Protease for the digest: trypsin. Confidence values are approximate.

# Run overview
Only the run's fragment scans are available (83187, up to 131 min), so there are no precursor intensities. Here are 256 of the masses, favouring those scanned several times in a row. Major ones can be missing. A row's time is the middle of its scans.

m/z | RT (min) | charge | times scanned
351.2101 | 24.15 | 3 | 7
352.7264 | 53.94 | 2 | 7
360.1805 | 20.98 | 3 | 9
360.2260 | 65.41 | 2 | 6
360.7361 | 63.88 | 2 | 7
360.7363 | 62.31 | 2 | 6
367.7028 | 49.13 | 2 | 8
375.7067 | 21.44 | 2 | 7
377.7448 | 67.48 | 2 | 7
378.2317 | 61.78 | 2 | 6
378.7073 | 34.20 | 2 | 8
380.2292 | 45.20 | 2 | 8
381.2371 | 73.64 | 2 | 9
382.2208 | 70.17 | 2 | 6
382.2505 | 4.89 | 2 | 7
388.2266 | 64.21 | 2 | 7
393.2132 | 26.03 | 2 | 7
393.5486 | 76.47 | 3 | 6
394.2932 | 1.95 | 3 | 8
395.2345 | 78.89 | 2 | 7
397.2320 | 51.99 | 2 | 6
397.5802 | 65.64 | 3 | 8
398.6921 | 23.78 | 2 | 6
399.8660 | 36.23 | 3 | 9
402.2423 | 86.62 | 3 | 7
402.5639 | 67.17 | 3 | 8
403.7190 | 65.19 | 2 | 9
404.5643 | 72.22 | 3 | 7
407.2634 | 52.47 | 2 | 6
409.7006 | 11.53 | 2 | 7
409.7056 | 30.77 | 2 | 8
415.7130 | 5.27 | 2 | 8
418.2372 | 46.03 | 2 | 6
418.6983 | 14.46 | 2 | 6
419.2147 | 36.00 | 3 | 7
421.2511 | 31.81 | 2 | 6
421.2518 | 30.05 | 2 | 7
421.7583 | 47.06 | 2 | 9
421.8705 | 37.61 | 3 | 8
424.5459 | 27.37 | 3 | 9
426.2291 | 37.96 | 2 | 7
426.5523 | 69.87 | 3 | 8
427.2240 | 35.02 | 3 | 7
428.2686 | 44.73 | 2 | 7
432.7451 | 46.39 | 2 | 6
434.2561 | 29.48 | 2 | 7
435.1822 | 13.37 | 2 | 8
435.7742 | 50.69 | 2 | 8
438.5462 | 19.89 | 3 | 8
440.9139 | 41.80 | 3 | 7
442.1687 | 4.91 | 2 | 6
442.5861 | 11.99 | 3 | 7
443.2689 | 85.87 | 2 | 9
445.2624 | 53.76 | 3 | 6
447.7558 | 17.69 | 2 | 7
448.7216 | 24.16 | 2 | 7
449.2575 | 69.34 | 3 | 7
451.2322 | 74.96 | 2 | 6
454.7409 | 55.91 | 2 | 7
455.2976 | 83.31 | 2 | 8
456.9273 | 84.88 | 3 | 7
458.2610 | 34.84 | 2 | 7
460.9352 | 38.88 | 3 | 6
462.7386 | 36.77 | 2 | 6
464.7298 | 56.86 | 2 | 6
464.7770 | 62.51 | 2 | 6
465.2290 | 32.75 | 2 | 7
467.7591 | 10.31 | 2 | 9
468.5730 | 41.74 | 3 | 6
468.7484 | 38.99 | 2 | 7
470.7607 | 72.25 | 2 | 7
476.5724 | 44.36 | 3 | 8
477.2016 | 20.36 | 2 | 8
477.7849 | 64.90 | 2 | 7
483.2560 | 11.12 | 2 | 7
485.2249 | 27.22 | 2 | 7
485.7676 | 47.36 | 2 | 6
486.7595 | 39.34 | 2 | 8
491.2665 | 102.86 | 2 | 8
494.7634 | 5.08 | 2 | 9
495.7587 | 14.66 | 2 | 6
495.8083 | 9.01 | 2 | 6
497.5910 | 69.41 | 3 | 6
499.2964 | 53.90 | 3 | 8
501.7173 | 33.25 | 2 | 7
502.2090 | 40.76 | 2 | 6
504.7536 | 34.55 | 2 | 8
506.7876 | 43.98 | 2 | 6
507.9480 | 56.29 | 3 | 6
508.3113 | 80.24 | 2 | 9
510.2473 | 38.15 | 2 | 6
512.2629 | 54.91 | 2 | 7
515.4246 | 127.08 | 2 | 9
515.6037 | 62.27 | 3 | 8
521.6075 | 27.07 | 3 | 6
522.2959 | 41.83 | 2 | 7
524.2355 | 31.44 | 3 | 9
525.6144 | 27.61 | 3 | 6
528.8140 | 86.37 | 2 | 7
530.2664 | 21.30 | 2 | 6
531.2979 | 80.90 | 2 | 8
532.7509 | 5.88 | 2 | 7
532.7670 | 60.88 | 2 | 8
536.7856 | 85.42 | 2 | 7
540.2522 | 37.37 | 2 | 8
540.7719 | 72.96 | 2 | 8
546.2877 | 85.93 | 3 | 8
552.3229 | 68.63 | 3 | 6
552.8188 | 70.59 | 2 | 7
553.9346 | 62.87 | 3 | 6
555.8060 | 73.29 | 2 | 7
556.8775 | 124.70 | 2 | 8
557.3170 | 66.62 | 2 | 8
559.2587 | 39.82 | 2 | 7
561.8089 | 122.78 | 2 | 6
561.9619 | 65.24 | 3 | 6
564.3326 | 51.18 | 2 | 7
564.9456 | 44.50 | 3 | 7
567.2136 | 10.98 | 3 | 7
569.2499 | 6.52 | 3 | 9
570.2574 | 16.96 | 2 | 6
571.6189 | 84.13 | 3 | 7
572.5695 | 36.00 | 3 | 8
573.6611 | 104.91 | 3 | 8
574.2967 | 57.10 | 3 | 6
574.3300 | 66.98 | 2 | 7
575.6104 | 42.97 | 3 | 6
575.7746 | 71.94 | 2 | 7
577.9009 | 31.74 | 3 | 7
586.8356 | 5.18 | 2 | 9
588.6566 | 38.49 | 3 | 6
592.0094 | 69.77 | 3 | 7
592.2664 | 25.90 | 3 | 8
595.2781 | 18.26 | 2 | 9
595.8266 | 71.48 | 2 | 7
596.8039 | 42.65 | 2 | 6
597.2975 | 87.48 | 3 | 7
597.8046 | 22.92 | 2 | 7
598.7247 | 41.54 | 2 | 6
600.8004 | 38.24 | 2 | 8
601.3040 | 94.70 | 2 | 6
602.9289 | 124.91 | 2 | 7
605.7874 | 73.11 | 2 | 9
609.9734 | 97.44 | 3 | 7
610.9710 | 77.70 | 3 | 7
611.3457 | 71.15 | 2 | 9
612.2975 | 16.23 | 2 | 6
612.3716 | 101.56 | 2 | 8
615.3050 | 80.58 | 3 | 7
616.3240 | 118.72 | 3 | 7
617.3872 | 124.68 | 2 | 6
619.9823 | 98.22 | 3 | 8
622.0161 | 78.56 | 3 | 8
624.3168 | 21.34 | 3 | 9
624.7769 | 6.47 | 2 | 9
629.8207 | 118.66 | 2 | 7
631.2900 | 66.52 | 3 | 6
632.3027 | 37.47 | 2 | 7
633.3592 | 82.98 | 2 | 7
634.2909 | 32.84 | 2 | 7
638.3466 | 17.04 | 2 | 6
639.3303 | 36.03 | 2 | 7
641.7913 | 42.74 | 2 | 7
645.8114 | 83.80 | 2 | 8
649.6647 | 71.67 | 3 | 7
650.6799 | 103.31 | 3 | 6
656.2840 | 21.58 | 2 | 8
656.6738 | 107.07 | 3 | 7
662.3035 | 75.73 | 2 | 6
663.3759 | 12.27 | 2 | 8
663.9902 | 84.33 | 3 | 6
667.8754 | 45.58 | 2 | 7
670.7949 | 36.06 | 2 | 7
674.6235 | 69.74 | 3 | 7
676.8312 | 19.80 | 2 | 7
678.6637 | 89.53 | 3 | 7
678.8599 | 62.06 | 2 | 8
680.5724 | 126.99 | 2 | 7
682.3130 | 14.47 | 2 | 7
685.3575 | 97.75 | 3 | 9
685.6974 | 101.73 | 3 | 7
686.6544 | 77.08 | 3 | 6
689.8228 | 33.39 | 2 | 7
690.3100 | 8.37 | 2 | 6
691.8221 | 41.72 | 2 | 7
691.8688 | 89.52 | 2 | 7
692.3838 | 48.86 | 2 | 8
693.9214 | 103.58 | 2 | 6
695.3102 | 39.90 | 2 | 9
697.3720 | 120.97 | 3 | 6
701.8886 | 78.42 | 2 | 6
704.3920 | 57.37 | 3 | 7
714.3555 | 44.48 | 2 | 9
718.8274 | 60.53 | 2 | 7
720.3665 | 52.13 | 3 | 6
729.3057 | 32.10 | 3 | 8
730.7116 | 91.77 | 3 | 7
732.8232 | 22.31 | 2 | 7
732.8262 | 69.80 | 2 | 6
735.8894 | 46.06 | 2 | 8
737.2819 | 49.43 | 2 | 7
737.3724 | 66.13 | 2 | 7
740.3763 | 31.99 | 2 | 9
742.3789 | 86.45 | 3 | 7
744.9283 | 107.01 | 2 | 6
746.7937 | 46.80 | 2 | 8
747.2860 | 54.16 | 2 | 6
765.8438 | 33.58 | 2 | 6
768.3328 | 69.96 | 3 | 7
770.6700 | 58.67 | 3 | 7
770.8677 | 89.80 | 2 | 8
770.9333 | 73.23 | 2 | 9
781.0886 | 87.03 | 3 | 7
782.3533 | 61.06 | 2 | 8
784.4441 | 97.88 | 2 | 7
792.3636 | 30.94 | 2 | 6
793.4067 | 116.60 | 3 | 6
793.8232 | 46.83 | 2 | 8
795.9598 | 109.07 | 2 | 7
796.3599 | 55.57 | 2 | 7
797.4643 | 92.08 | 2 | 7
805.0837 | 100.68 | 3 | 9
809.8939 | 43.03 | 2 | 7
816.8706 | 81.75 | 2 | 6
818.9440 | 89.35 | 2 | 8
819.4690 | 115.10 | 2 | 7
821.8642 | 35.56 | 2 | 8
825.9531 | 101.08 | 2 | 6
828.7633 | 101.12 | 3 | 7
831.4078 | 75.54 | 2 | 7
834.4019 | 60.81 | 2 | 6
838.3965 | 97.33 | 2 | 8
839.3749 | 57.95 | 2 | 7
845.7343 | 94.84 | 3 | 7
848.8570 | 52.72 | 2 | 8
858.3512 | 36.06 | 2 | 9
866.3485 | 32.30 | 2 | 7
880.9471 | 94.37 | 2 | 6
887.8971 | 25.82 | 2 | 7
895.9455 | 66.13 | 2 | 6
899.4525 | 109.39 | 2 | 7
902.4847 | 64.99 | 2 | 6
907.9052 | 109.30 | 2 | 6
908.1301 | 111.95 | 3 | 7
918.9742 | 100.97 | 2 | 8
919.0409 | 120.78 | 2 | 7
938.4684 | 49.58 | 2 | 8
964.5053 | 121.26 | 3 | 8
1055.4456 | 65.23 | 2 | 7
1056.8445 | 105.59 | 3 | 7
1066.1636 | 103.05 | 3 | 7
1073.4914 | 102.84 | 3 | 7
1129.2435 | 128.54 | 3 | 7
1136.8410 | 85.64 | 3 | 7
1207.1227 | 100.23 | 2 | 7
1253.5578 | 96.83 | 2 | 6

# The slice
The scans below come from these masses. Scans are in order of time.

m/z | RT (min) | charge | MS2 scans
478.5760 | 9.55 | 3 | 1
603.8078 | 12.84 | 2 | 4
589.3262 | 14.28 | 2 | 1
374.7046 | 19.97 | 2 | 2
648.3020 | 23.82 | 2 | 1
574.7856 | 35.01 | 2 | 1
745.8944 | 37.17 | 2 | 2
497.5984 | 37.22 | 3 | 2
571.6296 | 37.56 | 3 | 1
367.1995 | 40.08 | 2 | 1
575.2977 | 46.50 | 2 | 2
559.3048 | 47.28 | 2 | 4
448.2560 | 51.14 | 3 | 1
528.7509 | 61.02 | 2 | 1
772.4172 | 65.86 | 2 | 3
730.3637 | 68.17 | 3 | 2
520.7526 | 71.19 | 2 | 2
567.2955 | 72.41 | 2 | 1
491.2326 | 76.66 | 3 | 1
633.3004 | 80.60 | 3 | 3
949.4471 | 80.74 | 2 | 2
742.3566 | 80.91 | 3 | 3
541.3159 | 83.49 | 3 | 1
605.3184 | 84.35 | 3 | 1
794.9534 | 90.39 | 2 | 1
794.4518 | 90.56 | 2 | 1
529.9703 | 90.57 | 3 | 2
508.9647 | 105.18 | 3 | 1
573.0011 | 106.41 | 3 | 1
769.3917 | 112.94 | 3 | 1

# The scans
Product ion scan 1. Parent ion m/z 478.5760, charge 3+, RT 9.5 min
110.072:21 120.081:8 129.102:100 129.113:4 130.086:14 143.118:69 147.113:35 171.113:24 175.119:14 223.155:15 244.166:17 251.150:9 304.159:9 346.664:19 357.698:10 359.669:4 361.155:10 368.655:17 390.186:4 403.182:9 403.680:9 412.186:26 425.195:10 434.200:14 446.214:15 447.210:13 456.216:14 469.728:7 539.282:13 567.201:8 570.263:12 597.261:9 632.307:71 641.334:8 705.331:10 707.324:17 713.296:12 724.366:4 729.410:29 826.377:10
Explained peaks:
  175.119 y1 +R
  304.159 y2 +E
  570.263 y4 +HE
  707.324 y5 +H
  632.307 y10++
  171.113 b2 +AV
  143.118 a2
  110.072 imm. H
  129.113 imm. R
Shortlist: {"AVGEIEKHHEER": "high, 99%"}

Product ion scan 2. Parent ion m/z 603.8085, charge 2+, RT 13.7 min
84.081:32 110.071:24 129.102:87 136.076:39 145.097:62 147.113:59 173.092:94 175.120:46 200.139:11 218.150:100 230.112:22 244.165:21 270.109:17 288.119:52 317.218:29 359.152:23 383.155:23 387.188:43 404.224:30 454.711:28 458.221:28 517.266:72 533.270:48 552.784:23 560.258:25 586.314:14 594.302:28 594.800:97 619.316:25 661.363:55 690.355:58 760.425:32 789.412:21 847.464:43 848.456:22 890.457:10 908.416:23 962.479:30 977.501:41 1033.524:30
Explained peaks:
  175.120 y1 +R
  404.224 y4 +SAA
  533.270 y5 +E
  661.363 y6 +K
  760.425 y7 +V
  847.464 y8 +S
  962.479 y9 +D
  1033.524 y10 +A
  517.266 y10++
  552.784 y11++ +A
  173.092 b2 +TA
  359.152 b4 +AD
  145.097 a2
  594.302 precursor-H2O++
  594.800 precursor-NH3++
  230.112 internal-SAA
  270.109 internal-ESA-H2O
  288.119 internal-ESA
  84.081 imm. K-NH3
Shortlist: {"TAADSVKESAAR at M+1": "high, 99%"}

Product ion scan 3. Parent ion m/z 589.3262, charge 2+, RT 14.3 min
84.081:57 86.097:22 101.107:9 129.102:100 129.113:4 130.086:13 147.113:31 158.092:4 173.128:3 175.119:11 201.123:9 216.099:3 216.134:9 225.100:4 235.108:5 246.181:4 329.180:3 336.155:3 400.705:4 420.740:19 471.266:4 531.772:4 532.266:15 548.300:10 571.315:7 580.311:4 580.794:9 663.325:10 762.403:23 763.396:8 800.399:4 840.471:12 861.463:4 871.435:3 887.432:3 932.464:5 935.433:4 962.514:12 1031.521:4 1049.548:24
Explained peaks:
  147.113 y1 +K
  246.181 y2 +V
  548.300 y5 +STN
  663.325 y6 +D
  762.403 y7 +V
  861.463 y8 +V
  962.514 y9 +T
  1049.548 y10 +S
  216.134 b2 +KS
  932.464 b9
  1031.521 b10 +V
  129.102 y1-H2O
  130.086 y1-NH3
  800.399 b8-H2O
  400.705 b8-H2O++
  101.107 a1
  580.311 precursor-H2O++
  84.081 imm. K-NH3
Shortlist: {"KSTVVDSTNVK": "high, 99%"}

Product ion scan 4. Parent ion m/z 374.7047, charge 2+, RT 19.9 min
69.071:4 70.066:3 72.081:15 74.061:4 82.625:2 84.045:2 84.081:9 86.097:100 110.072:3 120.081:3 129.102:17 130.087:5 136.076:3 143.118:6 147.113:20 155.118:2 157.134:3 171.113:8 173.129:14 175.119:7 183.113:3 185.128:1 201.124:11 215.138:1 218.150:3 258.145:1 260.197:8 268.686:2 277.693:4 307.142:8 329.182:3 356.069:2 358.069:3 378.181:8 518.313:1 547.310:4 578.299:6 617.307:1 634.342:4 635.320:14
Explained peaks:
  147.113 y1 +K
  307.142 y2 +C(cam)
  378.181 y3 +A
  578.299 y5 +SI
  635.320 y6 +G
  171.113 b2 +IG
  258.145 b3 +S
  129.102 y1-H2O
  130.087 y1-NH3
  617.307 y6-H2O
  143.118 a2
  157.134 internal-IA-CO
  173.129 internal-SI-CO
  183.113 internal-SI-H2O
  185.128 internal-IA
  201.124 internal-SI
  329.182 internal-GSIA
  84.081 imm. K-NH3
  86.097 imm. L/I
Shortlist: {"IGSIAC(cam)K": "fairly high, 90%"}

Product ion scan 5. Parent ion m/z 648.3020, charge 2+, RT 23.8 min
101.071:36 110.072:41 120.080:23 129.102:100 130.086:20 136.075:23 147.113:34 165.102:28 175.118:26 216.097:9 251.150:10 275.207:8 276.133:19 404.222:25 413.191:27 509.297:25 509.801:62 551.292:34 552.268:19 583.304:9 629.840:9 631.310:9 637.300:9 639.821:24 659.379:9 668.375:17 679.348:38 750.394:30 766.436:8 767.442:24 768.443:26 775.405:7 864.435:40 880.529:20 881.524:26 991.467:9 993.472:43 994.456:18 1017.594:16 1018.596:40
Explained peaks:
  175.118 y1 +R
  404.222 y4 +TGA
  551.292 y5 +F
  679.348 y6 +Q
  750.394 y7 +A
  864.435 y8 +N
  993.472 y9 +E
  552.268 y10-H2O++
  101.071 imm. Q
  120.080 imm. F
Shortlist: {"SSQENAQFTGAR": "high, 99%"}

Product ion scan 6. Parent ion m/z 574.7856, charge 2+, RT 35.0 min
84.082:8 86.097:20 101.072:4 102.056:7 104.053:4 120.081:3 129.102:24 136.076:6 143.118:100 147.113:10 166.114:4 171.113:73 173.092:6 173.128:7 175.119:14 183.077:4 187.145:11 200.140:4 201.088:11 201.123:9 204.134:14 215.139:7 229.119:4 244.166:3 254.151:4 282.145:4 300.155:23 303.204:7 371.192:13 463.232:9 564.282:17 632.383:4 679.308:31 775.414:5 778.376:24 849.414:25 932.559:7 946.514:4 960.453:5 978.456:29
Explained peaks:
  147.113 y1 +K
  204.134 y2 +G
  303.204 y3 +V
  463.232 y4 +C(cam)
  849.414 y8
  978.456 y9 +E
  171.113 b2 +AV
  300.155 b3 +E
  129.102 y1-H2O
  960.453 y9-H2O
  282.145 b3-H2O
  143.118 a2
  173.128 internal-TV-CO
  201.123 internal-TV
  229.119 internal-VE
  84.082 imm. K-NH3
  102.056 imm. E
Shortlist: {"AVETVDAC(cam)VGK": "fairly high, 90%"}

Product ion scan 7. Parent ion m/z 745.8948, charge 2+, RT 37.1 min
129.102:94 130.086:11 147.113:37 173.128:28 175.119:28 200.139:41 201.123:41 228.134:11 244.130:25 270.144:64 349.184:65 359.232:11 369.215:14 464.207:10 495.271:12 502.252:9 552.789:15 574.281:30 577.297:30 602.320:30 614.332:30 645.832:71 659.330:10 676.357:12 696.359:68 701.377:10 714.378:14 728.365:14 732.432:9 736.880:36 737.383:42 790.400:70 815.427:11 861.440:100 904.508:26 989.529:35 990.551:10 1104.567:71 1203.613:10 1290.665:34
Explained peaks:
  175.119 y1 +R
  349.184 y3 +SS
  464.207 y4 +D
  577.297 y5 +L
  676.357 y6 +V
  790.400 y7 +N
  861.440 y8 +A
  989.529 y9 +K
  495.271 y9++
  1104.567 y10 +D
  552.789 y10++
  1203.613 y11 +V
  602.320 y11++
  1290.665 y12 +S
  645.832 y12++
  696.359 y13++ +T
  201.123 b2 +VT
  502.252 b5 +SVD
  701.377 b7 +KA
  815.427 b8 +N
  659.330 y6-NH3
  270.144 b3-H2O
  369.215 b4-H2O
  173.128 a2
  736.880 precursor-H2O++
  737.383 precursor-NH3++
  200.139 internal-KA
  244.130 internal-DK
Shortlist: {"VTSVDKANVLDSSR": "high, 99%"}

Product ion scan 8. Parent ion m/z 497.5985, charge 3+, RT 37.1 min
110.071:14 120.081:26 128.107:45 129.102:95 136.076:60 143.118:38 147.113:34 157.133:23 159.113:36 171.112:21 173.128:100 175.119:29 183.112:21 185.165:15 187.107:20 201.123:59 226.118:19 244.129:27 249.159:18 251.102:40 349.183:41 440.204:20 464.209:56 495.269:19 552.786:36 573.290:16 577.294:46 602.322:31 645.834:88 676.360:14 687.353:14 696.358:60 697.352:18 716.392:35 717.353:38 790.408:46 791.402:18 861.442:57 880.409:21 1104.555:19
The same neutral mass as scan 7, in a different charge state and at about the same time. The peaks in common include that scan's y7, y8, y9++, y10, y10++, y11++, y12++ and y13++.
Explained peaks:
  175.119 y1 +R
  349.183 y3 +SS
  464.209 y4 +D
  577.294 y5 +L
  676.360 y6 +V
  790.408 y7 +N
  861.442 y8 +A
  495.269 y9++ +K
  1104.555 y10 +D
  552.786 y10++
  602.322 y11++ +V
  645.834 y12++ +S
  696.358 y13++ +T
  201.123 b2 +VT
  687.353 y13-H2O++
  183.112 b2-H2O
  173.128 a2
  159.113 internal-SV-CO
  187.107 internal-SV
  244.129 internal-DK
Shortlist: {"VTSVDKANVLDSSR": "high, 99%"}

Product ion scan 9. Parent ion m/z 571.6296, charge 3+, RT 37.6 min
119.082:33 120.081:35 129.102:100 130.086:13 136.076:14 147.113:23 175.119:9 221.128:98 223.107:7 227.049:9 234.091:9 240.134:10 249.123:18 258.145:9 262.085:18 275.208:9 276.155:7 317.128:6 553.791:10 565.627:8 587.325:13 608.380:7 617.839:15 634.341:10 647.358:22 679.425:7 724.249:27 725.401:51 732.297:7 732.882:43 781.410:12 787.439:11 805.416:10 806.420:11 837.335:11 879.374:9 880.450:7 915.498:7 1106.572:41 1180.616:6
Explained peaks:
  147.113 y1 +K
  276.155 y2 +E
  634.341 y5 +TKE
  781.410 y6 +F
  1106.572 y9 +PEV
  553.791 y9++
  617.839 y10++ +K
  732.882 y12++ +TE
  806.420 y13++ +F
  249.123 b2 +TF
  129.102 y1-H2O
  130.086 y1-NH3
  258.145 y2-H2O
  221.128 a2
  565.627 precursor-H2O+++
  120.081 imm. F
Shortlist: {"TFTEKPEVFTKEEK": "high, 99%"}

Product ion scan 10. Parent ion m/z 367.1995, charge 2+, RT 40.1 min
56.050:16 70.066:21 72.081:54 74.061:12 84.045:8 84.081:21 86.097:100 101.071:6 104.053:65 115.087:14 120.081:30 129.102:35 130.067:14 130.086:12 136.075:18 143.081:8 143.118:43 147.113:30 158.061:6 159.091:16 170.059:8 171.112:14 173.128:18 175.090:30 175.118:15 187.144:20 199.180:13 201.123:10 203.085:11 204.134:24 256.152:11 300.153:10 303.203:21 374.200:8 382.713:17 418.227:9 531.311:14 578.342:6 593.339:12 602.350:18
Explained peaks:
  147.113 y1 +K
  204.134 y2 +G
  303.203 y3 +V
  418.227 y4 +D
  531.311 y5 +L
  602.350 y6 +A
  203.085 b2 +MA
  129.102 y1-H2O
  130.086 y1-NH3
  175.090 a2
  300.153 internal-ALD
  72.081 imm. V
  84.081 imm. K-NH3
  86.097 imm. L/I
  104.053 imm. M
Shortlist: {"MALDVGK": "fairly high, 95%"}

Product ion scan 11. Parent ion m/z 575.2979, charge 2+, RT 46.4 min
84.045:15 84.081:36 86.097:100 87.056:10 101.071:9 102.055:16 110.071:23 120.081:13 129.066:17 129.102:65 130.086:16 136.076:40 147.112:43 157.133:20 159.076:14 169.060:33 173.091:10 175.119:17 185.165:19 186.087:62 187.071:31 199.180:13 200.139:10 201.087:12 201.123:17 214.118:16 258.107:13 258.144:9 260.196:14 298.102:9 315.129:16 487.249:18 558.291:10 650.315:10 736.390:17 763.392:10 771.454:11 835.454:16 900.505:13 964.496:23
Explained peaks:
  147.112 y1 +K
  260.196 y2 +L
  736.390 y6
  835.454 y7 +V
  964.496 y8 +E
  186.087 b2 +GQ
  315.129 b3 +E
  129.102 y1-H2O
  130.086 y1-NH3
  771.454 y7-CH4SO
  900.505 y8-CH4SO
  169.060 b2-NH3
  298.102 b3-NH3
  201.123 internal-SI
  258.107 internal-QE
  84.045 imm. E-H2O
  84.081 imm. K-NH3
  86.097 imm. L/I
  101.071 imm. Q
  102.055 imm. E
Shortlist: {"GQEVM(ox)ESILK": "fairly high, 90%"}

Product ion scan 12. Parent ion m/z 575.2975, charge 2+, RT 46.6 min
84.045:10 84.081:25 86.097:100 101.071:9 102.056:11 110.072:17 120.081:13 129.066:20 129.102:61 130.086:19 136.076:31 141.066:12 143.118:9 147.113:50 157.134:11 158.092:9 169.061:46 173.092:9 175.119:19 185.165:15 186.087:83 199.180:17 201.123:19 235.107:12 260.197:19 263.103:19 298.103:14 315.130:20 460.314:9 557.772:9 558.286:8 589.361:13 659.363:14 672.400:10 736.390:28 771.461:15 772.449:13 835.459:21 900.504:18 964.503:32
The same precursor as scan 11 and at about the same time. Recurring here: scan 11's b2, b3, y1, y2, y6, y7 and y8.
Explained peaks:
  147.113 y1 +K
  260.197 y2 +L
  460.314 y4 +SI
  589.361 y5 +E
  736.390 y6 +M(ox)
  835.459 y7 +V
  964.503 y8 +E
  186.087 b2 +GQ
  315.130 b3 +E
  129.102 y1-H2O
  130.086 y1-NH3
  771.461 y7-CH4SO
  900.504 y8-CH4SO
  169.061 b2-NH3
  298.103 b3-NH3
  158.092 a2
  201.123 internal-SI
  84.045 imm. E-H2O
  84.081 imm. K-NH3
  86.097 imm. L/I
  101.071 imm. Q
  102.056 imm. E
Shortlist: {"GQEVM(ox)ESILK": "high, 99%"}

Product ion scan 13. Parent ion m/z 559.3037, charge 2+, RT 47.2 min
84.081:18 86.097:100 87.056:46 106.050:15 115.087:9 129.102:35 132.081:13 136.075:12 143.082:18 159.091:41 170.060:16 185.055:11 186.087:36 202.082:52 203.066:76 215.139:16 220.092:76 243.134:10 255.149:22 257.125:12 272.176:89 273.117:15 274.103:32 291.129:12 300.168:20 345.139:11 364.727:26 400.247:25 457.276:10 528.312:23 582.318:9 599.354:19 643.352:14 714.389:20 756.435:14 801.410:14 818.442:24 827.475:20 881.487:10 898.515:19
Explained peaks:
  106.050 y1 +S
  220.092 y2 +N
  291.129 y3 +A
  818.442 y8
  300.168 b2 +WI
  643.352 b5 +KNT
  756.435 b6 +I
  827.475 b7 +A
  898.515 b8 +A
  202.082 y2-H2O
  203.066 y2-NH3
  273.117 y3-H2O
  274.103 y3-NH3
  345.139 y4-NH3
  801.410 y8-NH3
  881.487 b8-NH3
  272.176 a2
  115.087 internal-AA-CO
  143.082 internal-AA
  186.087 internal-AN
  215.139 internal-TI
  257.125 internal-AAN
  457.276 internal-IKNT
  84.081 imm. K-NH3
  86.097 imm. L/I
  87.056 imm. N
  159.091 imm. W
Shortlist: {"WIKNTIAANS": "high, 99%"}

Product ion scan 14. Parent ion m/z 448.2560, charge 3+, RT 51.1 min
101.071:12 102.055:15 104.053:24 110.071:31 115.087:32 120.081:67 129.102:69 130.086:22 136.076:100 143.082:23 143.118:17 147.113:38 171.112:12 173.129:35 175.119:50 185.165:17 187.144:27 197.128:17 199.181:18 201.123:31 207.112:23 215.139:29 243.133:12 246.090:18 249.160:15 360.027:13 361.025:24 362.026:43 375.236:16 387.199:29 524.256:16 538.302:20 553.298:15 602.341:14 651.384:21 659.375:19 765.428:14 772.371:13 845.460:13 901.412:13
Explained peaks:
  147.113 y1 +K
  845.460 y7
  143.082 b2 +AA
  129.102 y1-H2O
  130.086 y1-NH3
  115.087 a2
  101.071 imm. Q
  102.055 imm. E
Shortlist: {"AAELLAQKLEEK": "fairly high, 90%"}
Looks chimeric with: ITDIETFHPDR/3 at m/z 448.56, with y1 175.119, b2 215.139, y3 387.199, y4 524.256, y6 772.371, y7 901.412

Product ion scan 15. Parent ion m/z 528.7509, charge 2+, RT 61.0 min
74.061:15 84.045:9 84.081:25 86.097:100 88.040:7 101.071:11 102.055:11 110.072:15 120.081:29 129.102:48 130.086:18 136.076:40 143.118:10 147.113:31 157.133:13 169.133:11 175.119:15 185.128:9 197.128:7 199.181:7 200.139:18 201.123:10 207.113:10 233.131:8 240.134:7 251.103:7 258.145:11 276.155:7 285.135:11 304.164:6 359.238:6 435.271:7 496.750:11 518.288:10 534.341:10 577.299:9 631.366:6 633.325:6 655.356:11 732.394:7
Explained peaks:
  147.113 y1 +K
  276.155 y2 +E
  518.288 y4 +EI
  631.366 y5 +L
  129.102 y1-H2O
  130.086 y1-NH3
  258.145 y2-H2O
  496.750 precursor-CH4SO++
  84.045 imm. E-H2O
  84.081 imm. K-NH3
  86.097 imm. L/I
  88.040 imm. D
  102.055 imm. E
  136.076 imm. Y
Shortlist: {"M(ox)DYLEIEK": "high, 99%"}

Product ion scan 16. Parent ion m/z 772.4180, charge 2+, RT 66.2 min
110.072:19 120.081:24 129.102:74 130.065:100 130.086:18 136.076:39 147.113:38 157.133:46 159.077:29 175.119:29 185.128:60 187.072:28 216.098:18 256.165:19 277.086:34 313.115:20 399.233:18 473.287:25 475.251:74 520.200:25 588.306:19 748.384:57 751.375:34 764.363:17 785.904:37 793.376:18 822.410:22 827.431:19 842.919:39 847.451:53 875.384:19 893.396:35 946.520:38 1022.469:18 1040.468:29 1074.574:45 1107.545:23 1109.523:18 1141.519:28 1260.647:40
Explained peaks:
  147.113 y1 +K
  748.384 y7
  847.451 y8 +V
  946.520 y9 +V
  1074.574 y11 +GA
  1260.647 y13 +GE
  185.128 b2 +AI
  129.102 y1-H2O
  130.086 y1-NH3
  157.133 a2
  256.165 internal-VVG
Shortlist: {"AIVGEGAVVGNSTELK": "fairly high, 90%"}

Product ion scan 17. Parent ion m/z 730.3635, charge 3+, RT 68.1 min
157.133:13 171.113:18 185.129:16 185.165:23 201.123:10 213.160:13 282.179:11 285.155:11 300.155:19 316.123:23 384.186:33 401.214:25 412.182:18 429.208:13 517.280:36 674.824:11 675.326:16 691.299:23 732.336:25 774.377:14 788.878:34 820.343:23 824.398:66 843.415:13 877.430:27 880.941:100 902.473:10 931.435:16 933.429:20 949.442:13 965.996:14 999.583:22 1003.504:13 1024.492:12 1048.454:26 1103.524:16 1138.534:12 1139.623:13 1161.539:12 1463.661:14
Explained peaks:
  517.280 y4
  774.377 y6 +EQ
  902.473 y7 +K
  674.824 y11++
  1463.661 y12 +D
  732.336 y12++
  788.878 y13++ +I
  824.398 y14++ +A
  880.941 y15++ +I
  965.996 y17++ +GI
  316.123 b4
  429.208 b5 +I
  412.182 b5-NH3
  401.214 a5
  157.133 internal-IA-CO
  185.129 internal-IA
  285.155 internal-NGI
  675.326 y11++ isotope
Shortlist: {"GSNGIIAIDTDETKEQPC(cam)IK": "high, 99%"}
Looks chimeric with: VAELDLEGDDATGR/2 at m/z 730.85, with b2 171.113, b3 300.155, y7 691.299, y8 820.343, y9 933.429, y10 1048.454, y11 1161.539

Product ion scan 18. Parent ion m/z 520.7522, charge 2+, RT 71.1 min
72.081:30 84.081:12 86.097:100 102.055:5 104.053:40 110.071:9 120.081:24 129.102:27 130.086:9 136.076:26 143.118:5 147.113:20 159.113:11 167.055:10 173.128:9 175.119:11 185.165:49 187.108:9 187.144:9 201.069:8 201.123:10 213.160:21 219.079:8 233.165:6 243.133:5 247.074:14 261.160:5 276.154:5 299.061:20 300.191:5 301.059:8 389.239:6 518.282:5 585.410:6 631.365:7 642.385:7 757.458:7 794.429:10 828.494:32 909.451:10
Relative to scan 15, the neutral mass is about 16.00 Da lighter. Recurring here: that scan's y1, y2, y4 and y5.
Explained peaks:
  147.113 y1 +K
  276.154 y2 +E
  389.239 y3 +I
  518.282 y4 +E
  631.365 y5 +L
  794.429 y6 +Y
  909.451 y7 +D
  247.074 b2 +MD
  129.102 y1-H2O
  130.086 y1-NH3
  219.079 a2
  243.133 internal-LE
  84.081 imm. K-NH3
  86.097 imm. L/I
  102.055 imm. E
  104.053 imm. M
  136.076 imm. Y
Shortlist: {"MDYLEIEK": "high, 99%"}

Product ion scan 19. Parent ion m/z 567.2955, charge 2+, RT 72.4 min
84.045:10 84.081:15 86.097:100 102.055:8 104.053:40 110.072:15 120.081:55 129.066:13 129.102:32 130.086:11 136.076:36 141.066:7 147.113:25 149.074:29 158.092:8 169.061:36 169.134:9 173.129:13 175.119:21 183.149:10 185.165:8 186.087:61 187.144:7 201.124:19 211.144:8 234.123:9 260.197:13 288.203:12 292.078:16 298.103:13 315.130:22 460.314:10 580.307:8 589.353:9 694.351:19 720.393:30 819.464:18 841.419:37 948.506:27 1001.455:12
Compared with scan 12, the neutral mass is about 16.00 Da lighter. Recurring here: that scan's b2, b3, y1, y2, y4 and y5. Shifted by that mass: scan 12's y6 to 720.393, y7 to 819.464, y8 to 948.506.
Explained peaks:
  147.113 y1 +K
  260.197 y2 +L
  460.314 y4 +SI
  589.353 y5 +E
  720.393 y6 +M
  819.464 y7 +V
  948.506 y8 +E
  186.087 b2 +GQ
  315.130 b3 +E
  129.102 y1-H2O
  130.086 y1-NH3
  169.061 b2-NH3
  298.103 b3-NH3
  158.092 a2
  173.129 internal-SI-CO
  201.124 internal-SI
  84.045 imm. E-H2O
  84.081 imm. K-NH3
  86.097 imm. L/I
  102.055 imm. E
  104.053 imm. M
Shortlist: {"GQEVMESILK": "high, 99%"}

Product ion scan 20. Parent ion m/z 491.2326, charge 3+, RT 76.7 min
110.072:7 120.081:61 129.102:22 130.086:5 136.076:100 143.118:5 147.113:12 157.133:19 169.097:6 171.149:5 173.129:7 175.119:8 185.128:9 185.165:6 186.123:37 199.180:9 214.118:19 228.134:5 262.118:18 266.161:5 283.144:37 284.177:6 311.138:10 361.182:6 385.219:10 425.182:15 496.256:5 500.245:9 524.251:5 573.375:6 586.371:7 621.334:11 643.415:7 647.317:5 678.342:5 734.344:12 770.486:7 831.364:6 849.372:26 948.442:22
Explained peaks:
  147.113 y1 +K
  385.219 y3 +TH
  500.245 y4 +D
  647.317 y5 +F
  734.344 y6 +S
  849.372 y7 +D
  948.442 y8 +V
  311.138 b2 +YF
  425.182 b3 +N
  524.251 b4 +V
  129.102 y1-H2O
  130.086 y1-NH3
  266.161 y2-H2O
  831.364 y7-H2O
  283.144 a2
  496.256 a4
  186.123 internal-NV-CO
  214.118 internal-NV
  262.118 internal-FN
  110.072 imm. H
  120.081 imm. F
  136.076 imm. Y
Shortlist: {"YFNVVDSFDTHK": "high, 99%"}

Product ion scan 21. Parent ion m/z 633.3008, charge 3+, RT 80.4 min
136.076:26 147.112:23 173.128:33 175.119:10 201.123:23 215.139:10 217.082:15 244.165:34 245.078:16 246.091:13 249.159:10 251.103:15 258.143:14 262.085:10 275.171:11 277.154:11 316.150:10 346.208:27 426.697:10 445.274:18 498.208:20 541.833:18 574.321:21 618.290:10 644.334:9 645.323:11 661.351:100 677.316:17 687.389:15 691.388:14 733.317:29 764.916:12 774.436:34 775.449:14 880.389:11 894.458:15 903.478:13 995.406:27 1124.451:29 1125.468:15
Explained peaks:
  147.112 y1 +K
  275.171 y2 +Q
  346.208 y3 +A
  445.274 y4 +V
  574.321 y5 +E
  661.351 y6 +S
  774.436 y7 +L
  903.478 y8 +E
  262.085 b2 +C(cam)T
  618.290 b5 +KLD
  733.317 b6 +D
  880.389 b7 +F
  995.406 b8 +D
  498.208 b8++
  1124.451 b9 +E
  258.143 y2-NH3
  173.128 internal-LS-CO
  201.123 internal-LS
  217.082 internal-SE
  245.078 internal-DE
  316.150 internal-SEV
Shortlist: {"C(cam)TKLDDFDELSEVAQK": "high, 99%"}

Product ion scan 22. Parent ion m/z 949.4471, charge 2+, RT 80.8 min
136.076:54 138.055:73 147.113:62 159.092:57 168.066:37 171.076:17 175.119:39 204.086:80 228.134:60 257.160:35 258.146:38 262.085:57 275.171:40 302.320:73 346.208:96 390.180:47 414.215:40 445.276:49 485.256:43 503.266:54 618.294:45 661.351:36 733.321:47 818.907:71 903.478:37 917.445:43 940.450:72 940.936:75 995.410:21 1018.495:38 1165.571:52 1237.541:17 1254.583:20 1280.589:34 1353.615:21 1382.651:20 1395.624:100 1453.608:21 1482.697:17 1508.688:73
Same neutral mass as scan 21, in a different charge state and at about the same time. The peaks in common include scan 21's b6, b8, y1, y2, y3, y4, y6 and y8.
Explained peaks:
  147.113 y1 +K
  275.171 y2 +Q
  346.208 y3 +A
  445.276 y4 +V
  661.351 y6 +SE
  903.478 y8 +EL
  1018.495 y9 +D
  1165.571 y10 +F
  1280.589 y11 +D
  1395.624 y12 +D
  1508.688 y13 +L
  818.907 y14++ +K
  262.085 b2 +C(cam)T
  390.180 b3 +K
  503.266 b4 +L
  618.294 b5 +D
  733.321 b6 +D
  995.410 b8 +FD
  1237.541 b10 +EL
  1453.608 b12 +SE
  257.160 y2-H2O
  258.146 y2-NH3
  485.256 b4-H2O
  940.450 precursor-H2O++
  940.936 precursor-NH3++
Shortlist: {"C(cam)TKLDDFDELSEVAQK": "high, 99%"}

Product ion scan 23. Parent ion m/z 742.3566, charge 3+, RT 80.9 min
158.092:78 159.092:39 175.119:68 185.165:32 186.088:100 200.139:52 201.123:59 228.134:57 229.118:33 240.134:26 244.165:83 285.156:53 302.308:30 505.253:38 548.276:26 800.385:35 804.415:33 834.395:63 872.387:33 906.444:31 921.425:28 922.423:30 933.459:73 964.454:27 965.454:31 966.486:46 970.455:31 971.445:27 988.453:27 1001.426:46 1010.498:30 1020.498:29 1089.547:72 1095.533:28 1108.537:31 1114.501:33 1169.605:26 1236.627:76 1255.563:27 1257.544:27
Explained peaks:
  834.395 y7
  933.459 y8 +V
  1089.547 y10 +GV
  1236.627 y11 +F
  970.455 y17++
  186.088 b2 +NA
  285.156 b3 +V
  988.453 b9
  158.092 a2
Shortlist: {"NAVEM(ox)EANLFGVVNDTNDKK at M+1": "fairly high, 90%"}

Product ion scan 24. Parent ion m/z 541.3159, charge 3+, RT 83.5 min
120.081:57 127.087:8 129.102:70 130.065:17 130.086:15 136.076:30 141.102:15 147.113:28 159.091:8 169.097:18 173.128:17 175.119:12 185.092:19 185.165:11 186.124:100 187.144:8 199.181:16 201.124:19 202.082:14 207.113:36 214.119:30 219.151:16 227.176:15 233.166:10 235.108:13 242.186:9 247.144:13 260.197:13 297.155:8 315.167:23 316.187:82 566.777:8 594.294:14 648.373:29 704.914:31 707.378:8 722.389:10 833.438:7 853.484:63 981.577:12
Explained peaks:
  147.113 y1 +K
  260.197 y2 +I
  187.144 y3++ +L
  853.484 y7
  981.577 y8 +K
  648.373 y11++ +SNL
  704.914 y12++ +I
  214.119 b2 +NV
  129.102 y1-H2O
  130.086 y1-NH3
  242.186 y2-H2O
  186.124 a2
  297.155 internal-ISN-H2O
  315.167 internal-ISN
  594.294 internal-PGYYL
  707.378 internal-PGYYLI
  136.076 imm. Y
Shortlist: {"NVISNLKPGYYLIK": "high, 99%"}

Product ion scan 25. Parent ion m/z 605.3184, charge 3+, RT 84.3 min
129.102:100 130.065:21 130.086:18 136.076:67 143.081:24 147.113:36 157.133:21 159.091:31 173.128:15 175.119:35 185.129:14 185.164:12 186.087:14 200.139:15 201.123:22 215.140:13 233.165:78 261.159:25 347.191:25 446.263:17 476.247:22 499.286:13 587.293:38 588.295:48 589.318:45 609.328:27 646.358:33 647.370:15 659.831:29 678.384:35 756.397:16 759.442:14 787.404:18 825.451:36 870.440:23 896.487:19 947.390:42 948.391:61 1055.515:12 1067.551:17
Explained peaks:
  147.113 y1 +K
  347.191 y3 +AE
  446.263 y4 +V
  609.328 y5 +Y
  756.397 y6 +F
  870.440 y7 +N
  1055.515 y9 +GQ
  499.286 b4
  646.358 b5 +F
  759.442 b6 +L
  129.102 y1-H2O
  130.086 y1-NH3
  136.076 imm. Y
Shortlist: {"KIEQFLGQNFYVAEK": "high, 99%"}

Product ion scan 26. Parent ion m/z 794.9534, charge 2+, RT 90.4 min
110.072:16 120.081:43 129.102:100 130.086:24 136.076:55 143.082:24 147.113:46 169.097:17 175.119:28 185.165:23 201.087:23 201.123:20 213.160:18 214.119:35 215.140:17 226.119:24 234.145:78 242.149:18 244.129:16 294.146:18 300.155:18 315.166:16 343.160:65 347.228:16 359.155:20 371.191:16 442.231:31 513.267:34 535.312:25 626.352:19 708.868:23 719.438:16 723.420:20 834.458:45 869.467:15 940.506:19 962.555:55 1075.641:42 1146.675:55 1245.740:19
Explained peaks:
  147.113 y1 +K
  234.145 y2 +S
  347.228 y3 +I
  535.312 y5 +ST
  719.438 y7 +AI
  834.458 y8 +D
  962.555 y9 +K
  1075.641 y10 +L
  1146.675 y11 +A
  1245.740 y12 +V
  723.420 y14++ +AE
  143.082 b2 +AA
  214.119 b3 +A
  343.160 b4 +E
  442.231 b5 +V
  513.267 b6 +A
  626.352 b7 +L
  869.467 b9 +KD
  940.506 b10 +A
  129.102 y1-H2O
  130.086 y1-NH3
  315.166 a4
  201.087 internal-AE
  201.123 internal-IS
  215.140 internal-TI
  244.129 internal-KD
  300.155 internal-AEV
  371.191 internal-AAEV
Shortlist: {"AAAEVALKDAISTISK at M+1": "high, 99%"}

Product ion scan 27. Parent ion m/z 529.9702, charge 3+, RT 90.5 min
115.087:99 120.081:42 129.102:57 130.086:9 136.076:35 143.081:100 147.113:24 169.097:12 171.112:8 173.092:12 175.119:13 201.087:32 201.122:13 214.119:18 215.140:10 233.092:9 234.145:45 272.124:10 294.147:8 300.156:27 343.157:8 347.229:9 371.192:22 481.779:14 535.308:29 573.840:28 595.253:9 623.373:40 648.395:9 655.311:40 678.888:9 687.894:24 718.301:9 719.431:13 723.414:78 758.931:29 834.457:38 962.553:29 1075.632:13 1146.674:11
Explained peaks:
  147.113 y1 +K
  234.145 y2 +S
  347.229 y3 +I
  535.308 y5 +ST
  648.395 y6 +I
  719.431 y7 +A
  834.457 y8 +D
  962.553 y9 +K
  481.779 y9++
  1075.632 y10 +L
  1146.674 y11 +A
  573.840 y11++
  623.373 y12++ +V
  687.894 y13++ +E
  723.414 y14++ +A
  758.931 y15++ +A
  143.081 b2 +AA
  214.119 b3 +A
  343.157 b4 +E
  129.102 y1-H2O
  130.086 y1-NH3
  678.888 y13-H2O++
  115.087 a2
  171.112 internal-VA
  173.092 internal-AE-CO
  201.087 internal-AE
  201.122 internal-IS
  215.140 internal-TI
  272.124 internal-AAE
  300.156 internal-AEV
  371.192 internal-AAEV
Shortlist: {"AAAEVALKDAISTISK": "high, 99%"}

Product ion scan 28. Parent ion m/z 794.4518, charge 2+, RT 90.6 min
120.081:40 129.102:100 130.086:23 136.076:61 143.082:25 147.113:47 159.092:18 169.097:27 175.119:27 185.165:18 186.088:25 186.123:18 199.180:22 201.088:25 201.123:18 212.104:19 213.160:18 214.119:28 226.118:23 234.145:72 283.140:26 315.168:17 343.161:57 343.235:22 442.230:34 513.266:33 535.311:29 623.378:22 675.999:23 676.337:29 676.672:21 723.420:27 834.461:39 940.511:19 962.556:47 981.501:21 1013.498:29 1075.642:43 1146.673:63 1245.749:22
Same neutral mass as scan 27, in a different charge state and at about the same time. The peaks in common include scan 27's y2, y5, y8, y9, y10, y11, y12++ and y14++.
Explained peaks:
  147.113 y1 +K
  234.145 y2 +S
  535.311 y5 +STI
  834.461 y8 +DAI
  962.556 y9 +K
  1075.642 y10 +L
  1146.673 y11 +A
  1245.749 y12 +V
  623.378 y12++
  723.420 y14++ +AE
  143.082 b2 +AA
  214.119 b3 +A
  343.161 b4 +E
  442.230 b5 +V
  513.266 b6 +A
  940.511 b10
  129.102 y1-H2O
  130.086 y1-NH3
  186.123 a3
  315.168 a4
  201.088 internal-AE
  201.123 internal-IS
Shortlist: {"AAAEVALKDAISTISK": "high, 99%"}

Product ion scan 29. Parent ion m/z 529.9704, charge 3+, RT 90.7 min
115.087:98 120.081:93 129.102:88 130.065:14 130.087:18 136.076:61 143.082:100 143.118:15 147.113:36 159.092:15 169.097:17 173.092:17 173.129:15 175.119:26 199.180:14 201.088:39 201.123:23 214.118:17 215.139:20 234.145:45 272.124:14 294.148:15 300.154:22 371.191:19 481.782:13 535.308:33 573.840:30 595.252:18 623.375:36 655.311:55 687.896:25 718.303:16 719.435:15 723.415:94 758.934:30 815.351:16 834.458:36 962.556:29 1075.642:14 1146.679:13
Same neutral mass as scan 28, in a different charge state and at about the same time. The peaks in common include scan 28's y2, y5, y8, y9, y10, y11, y12++ and y14++.
Explained peaks:
  147.113 y1 +K
  234.145 y2 +S
  535.308 y5 +STI
  719.435 y7 +AI
  834.458 y8 +D
  962.556 y9 +K
  481.782 y9++
  1075.642 y10 +L
  1146.679 y11 +A
  573.840 y11++
  623.375 y12++ +V
  687.896 y13++ +E
  723.415 y14++ +A
  758.934 y15++ +A
  143.082 b2 +AA
  214.118 b3 +A
  129.102 y1-H2O
  130.087 y1-NH3
  115.087 a2
  173.092 internal-AE-CO
  173.129 internal-IS-CO
  201.088 internal-AE
  201.123 internal-IS
  215.139 internal-TI
  272.124 internal-AAE
  300.154 internal-AEV
  371.191 internal-AAEV
Shortlist: {"AAAEVALKDAISTISK": "high, 99%"}

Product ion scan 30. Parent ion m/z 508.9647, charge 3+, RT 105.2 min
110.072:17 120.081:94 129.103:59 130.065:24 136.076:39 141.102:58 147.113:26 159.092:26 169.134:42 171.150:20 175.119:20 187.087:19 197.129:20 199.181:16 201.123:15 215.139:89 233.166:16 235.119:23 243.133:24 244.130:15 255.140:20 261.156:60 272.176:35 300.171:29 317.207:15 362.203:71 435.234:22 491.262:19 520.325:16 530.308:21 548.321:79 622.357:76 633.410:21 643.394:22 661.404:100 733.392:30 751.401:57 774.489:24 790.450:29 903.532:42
Explained peaks:
  147.113 y1 +K
  261.156 y2 +N
  362.203 y3 +T
  255.140 y4++ +F
  622.357 y5 +I
  751.401 y6 +E
  435.234 b4
  548.321 b5 +L
  661.404 b6 +L
  774.489 b7 +L
  903.532 b8 +E
  129.103 y1-H2O
  244.130 y2-NH3
  491.262 y4-H2O
  733.392 y6-H2O
  530.308 b5-H2O
  643.394 b6-H2O
  520.325 a5
  633.410 a6
  201.123 internal-SL
  215.139 internal-LE-CO
  235.119 internal-PH
  243.133 internal-LE
  110.072 imm. H
  120.081 imm. F
Shortlist: {"IPHSLLLEIFTNK": "high, 99%"}

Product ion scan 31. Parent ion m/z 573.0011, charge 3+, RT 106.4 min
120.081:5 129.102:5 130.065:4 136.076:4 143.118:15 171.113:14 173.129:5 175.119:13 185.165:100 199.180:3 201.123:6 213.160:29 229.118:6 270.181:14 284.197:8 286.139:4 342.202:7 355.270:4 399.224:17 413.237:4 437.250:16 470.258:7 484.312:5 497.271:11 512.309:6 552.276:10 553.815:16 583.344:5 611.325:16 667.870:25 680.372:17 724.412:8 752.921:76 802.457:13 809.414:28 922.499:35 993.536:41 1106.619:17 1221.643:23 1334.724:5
Explained peaks:
  175.119 y1 +R
  437.250 y3 +YV
  552.276 y4 +D
  680.372 y5 +K
  809.414 y6 +E
  922.499 y7 +L
  993.536 y8 +A
  497.271 y8++
  1106.619 y9 +L
  553.815 y9++
  1221.643 y10 +D
  611.325 y10++
  1334.724 y11 +L
  667.870 y11++
  724.412 y12++ +L
  752.921 y13++ +G
  802.457 y14++ +V
  213.160 b2 +LV
  270.181 b3 +G
  185.165 a2
  143.118 internal-GL-CO
  171.113 internal-GL
  201.123 internal-LD-CO
  229.118 internal-LD
  284.197 internal-GLL
  342.202 internal-LLD
  399.224 internal-GLLD
  413.237 internal-LDLA
  136.076 imm. Y
Shortlist: {"LVGLLDLALEKDYVR": "high, 99%"}

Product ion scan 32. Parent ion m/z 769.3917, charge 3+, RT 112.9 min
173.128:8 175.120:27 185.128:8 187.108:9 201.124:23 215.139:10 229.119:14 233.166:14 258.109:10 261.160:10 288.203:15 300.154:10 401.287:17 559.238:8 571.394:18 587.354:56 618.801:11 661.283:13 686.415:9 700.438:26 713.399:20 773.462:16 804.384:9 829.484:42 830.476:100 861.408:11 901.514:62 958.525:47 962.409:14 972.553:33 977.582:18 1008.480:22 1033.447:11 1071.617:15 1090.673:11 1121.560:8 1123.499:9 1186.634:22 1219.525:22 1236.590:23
Explained peaks:
  175.120 y1 +R
  288.203 y2 +L
  401.287 y3 +I
  571.394 y5 +AV
  686.415 y6 +D
  773.462 y7 +S
  830.476 y8 +G
  901.514 y9 +A
  972.553 y10 +A
  661.283 b6
  962.409 b9 +ETA
  1033.447 b10 +A
  1219.525 b12 +AD
  185.128 internal-LA
  201.124 internal-ID-CO
  229.119 internal-ID
  258.109 internal-AAD
  300.154 internal-ADL
Shortlist: {"GIDM(ox)EVETAAADLAAGSDAVILR at M+2": "high, 98%"}

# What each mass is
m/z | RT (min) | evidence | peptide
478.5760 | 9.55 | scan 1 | AVGEIEKHHEER
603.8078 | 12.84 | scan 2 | TAADSVKESAAR at M+1
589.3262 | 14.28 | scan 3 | KSTVVDSTNVK
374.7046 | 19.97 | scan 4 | IGSIAC(cam)K
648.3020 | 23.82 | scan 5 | SSQENAQFTGAR
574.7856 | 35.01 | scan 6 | AVETVDAC(cam)VGK
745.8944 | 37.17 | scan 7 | VTSVDKANVLDSSR
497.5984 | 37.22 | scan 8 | VTSVDKANVLDSSR
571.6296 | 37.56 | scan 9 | TFTEKPEVFTKEEK
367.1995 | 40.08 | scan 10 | MALDVGK
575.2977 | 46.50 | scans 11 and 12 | GQEVM(ox)ESILK
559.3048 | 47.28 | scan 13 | WIKNTIAANS
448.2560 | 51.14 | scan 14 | AAELLAQKLEEK
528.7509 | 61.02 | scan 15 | M(ox)DYLEIEK
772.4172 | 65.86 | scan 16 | AIVGEGAVVGNSTELK
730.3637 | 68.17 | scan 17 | GSNGIIAIDTDETKEQPC(cam)IK
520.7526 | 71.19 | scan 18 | MDYLEIEK
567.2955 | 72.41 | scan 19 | GQEVMESILK
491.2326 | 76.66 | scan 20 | YFNVVDSFDTHK
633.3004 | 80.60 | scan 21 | C(cam)TKLDDFDELSEVAQK
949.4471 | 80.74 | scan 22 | C(cam)TKLDDFDELSEVAQK
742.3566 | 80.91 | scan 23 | NAVEM(ox)EANLFGVVNDTNDKK at M+1
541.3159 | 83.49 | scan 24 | NVISNLKPGYYLIK
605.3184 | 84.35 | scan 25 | KIEQFLGQNFYVAEK
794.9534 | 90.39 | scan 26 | AAAEVALKDAISTISK at M+1
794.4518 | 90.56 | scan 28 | AAAEVALKDAISTISK
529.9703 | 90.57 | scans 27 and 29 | AAAEVALKDAISTISK
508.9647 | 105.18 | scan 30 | IPHSLLLEIFTNK
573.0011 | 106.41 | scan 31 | LVGLLDLALEKDYVR
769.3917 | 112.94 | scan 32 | GIDM(ox)EVETAAADLAAGSDAVILR at M+2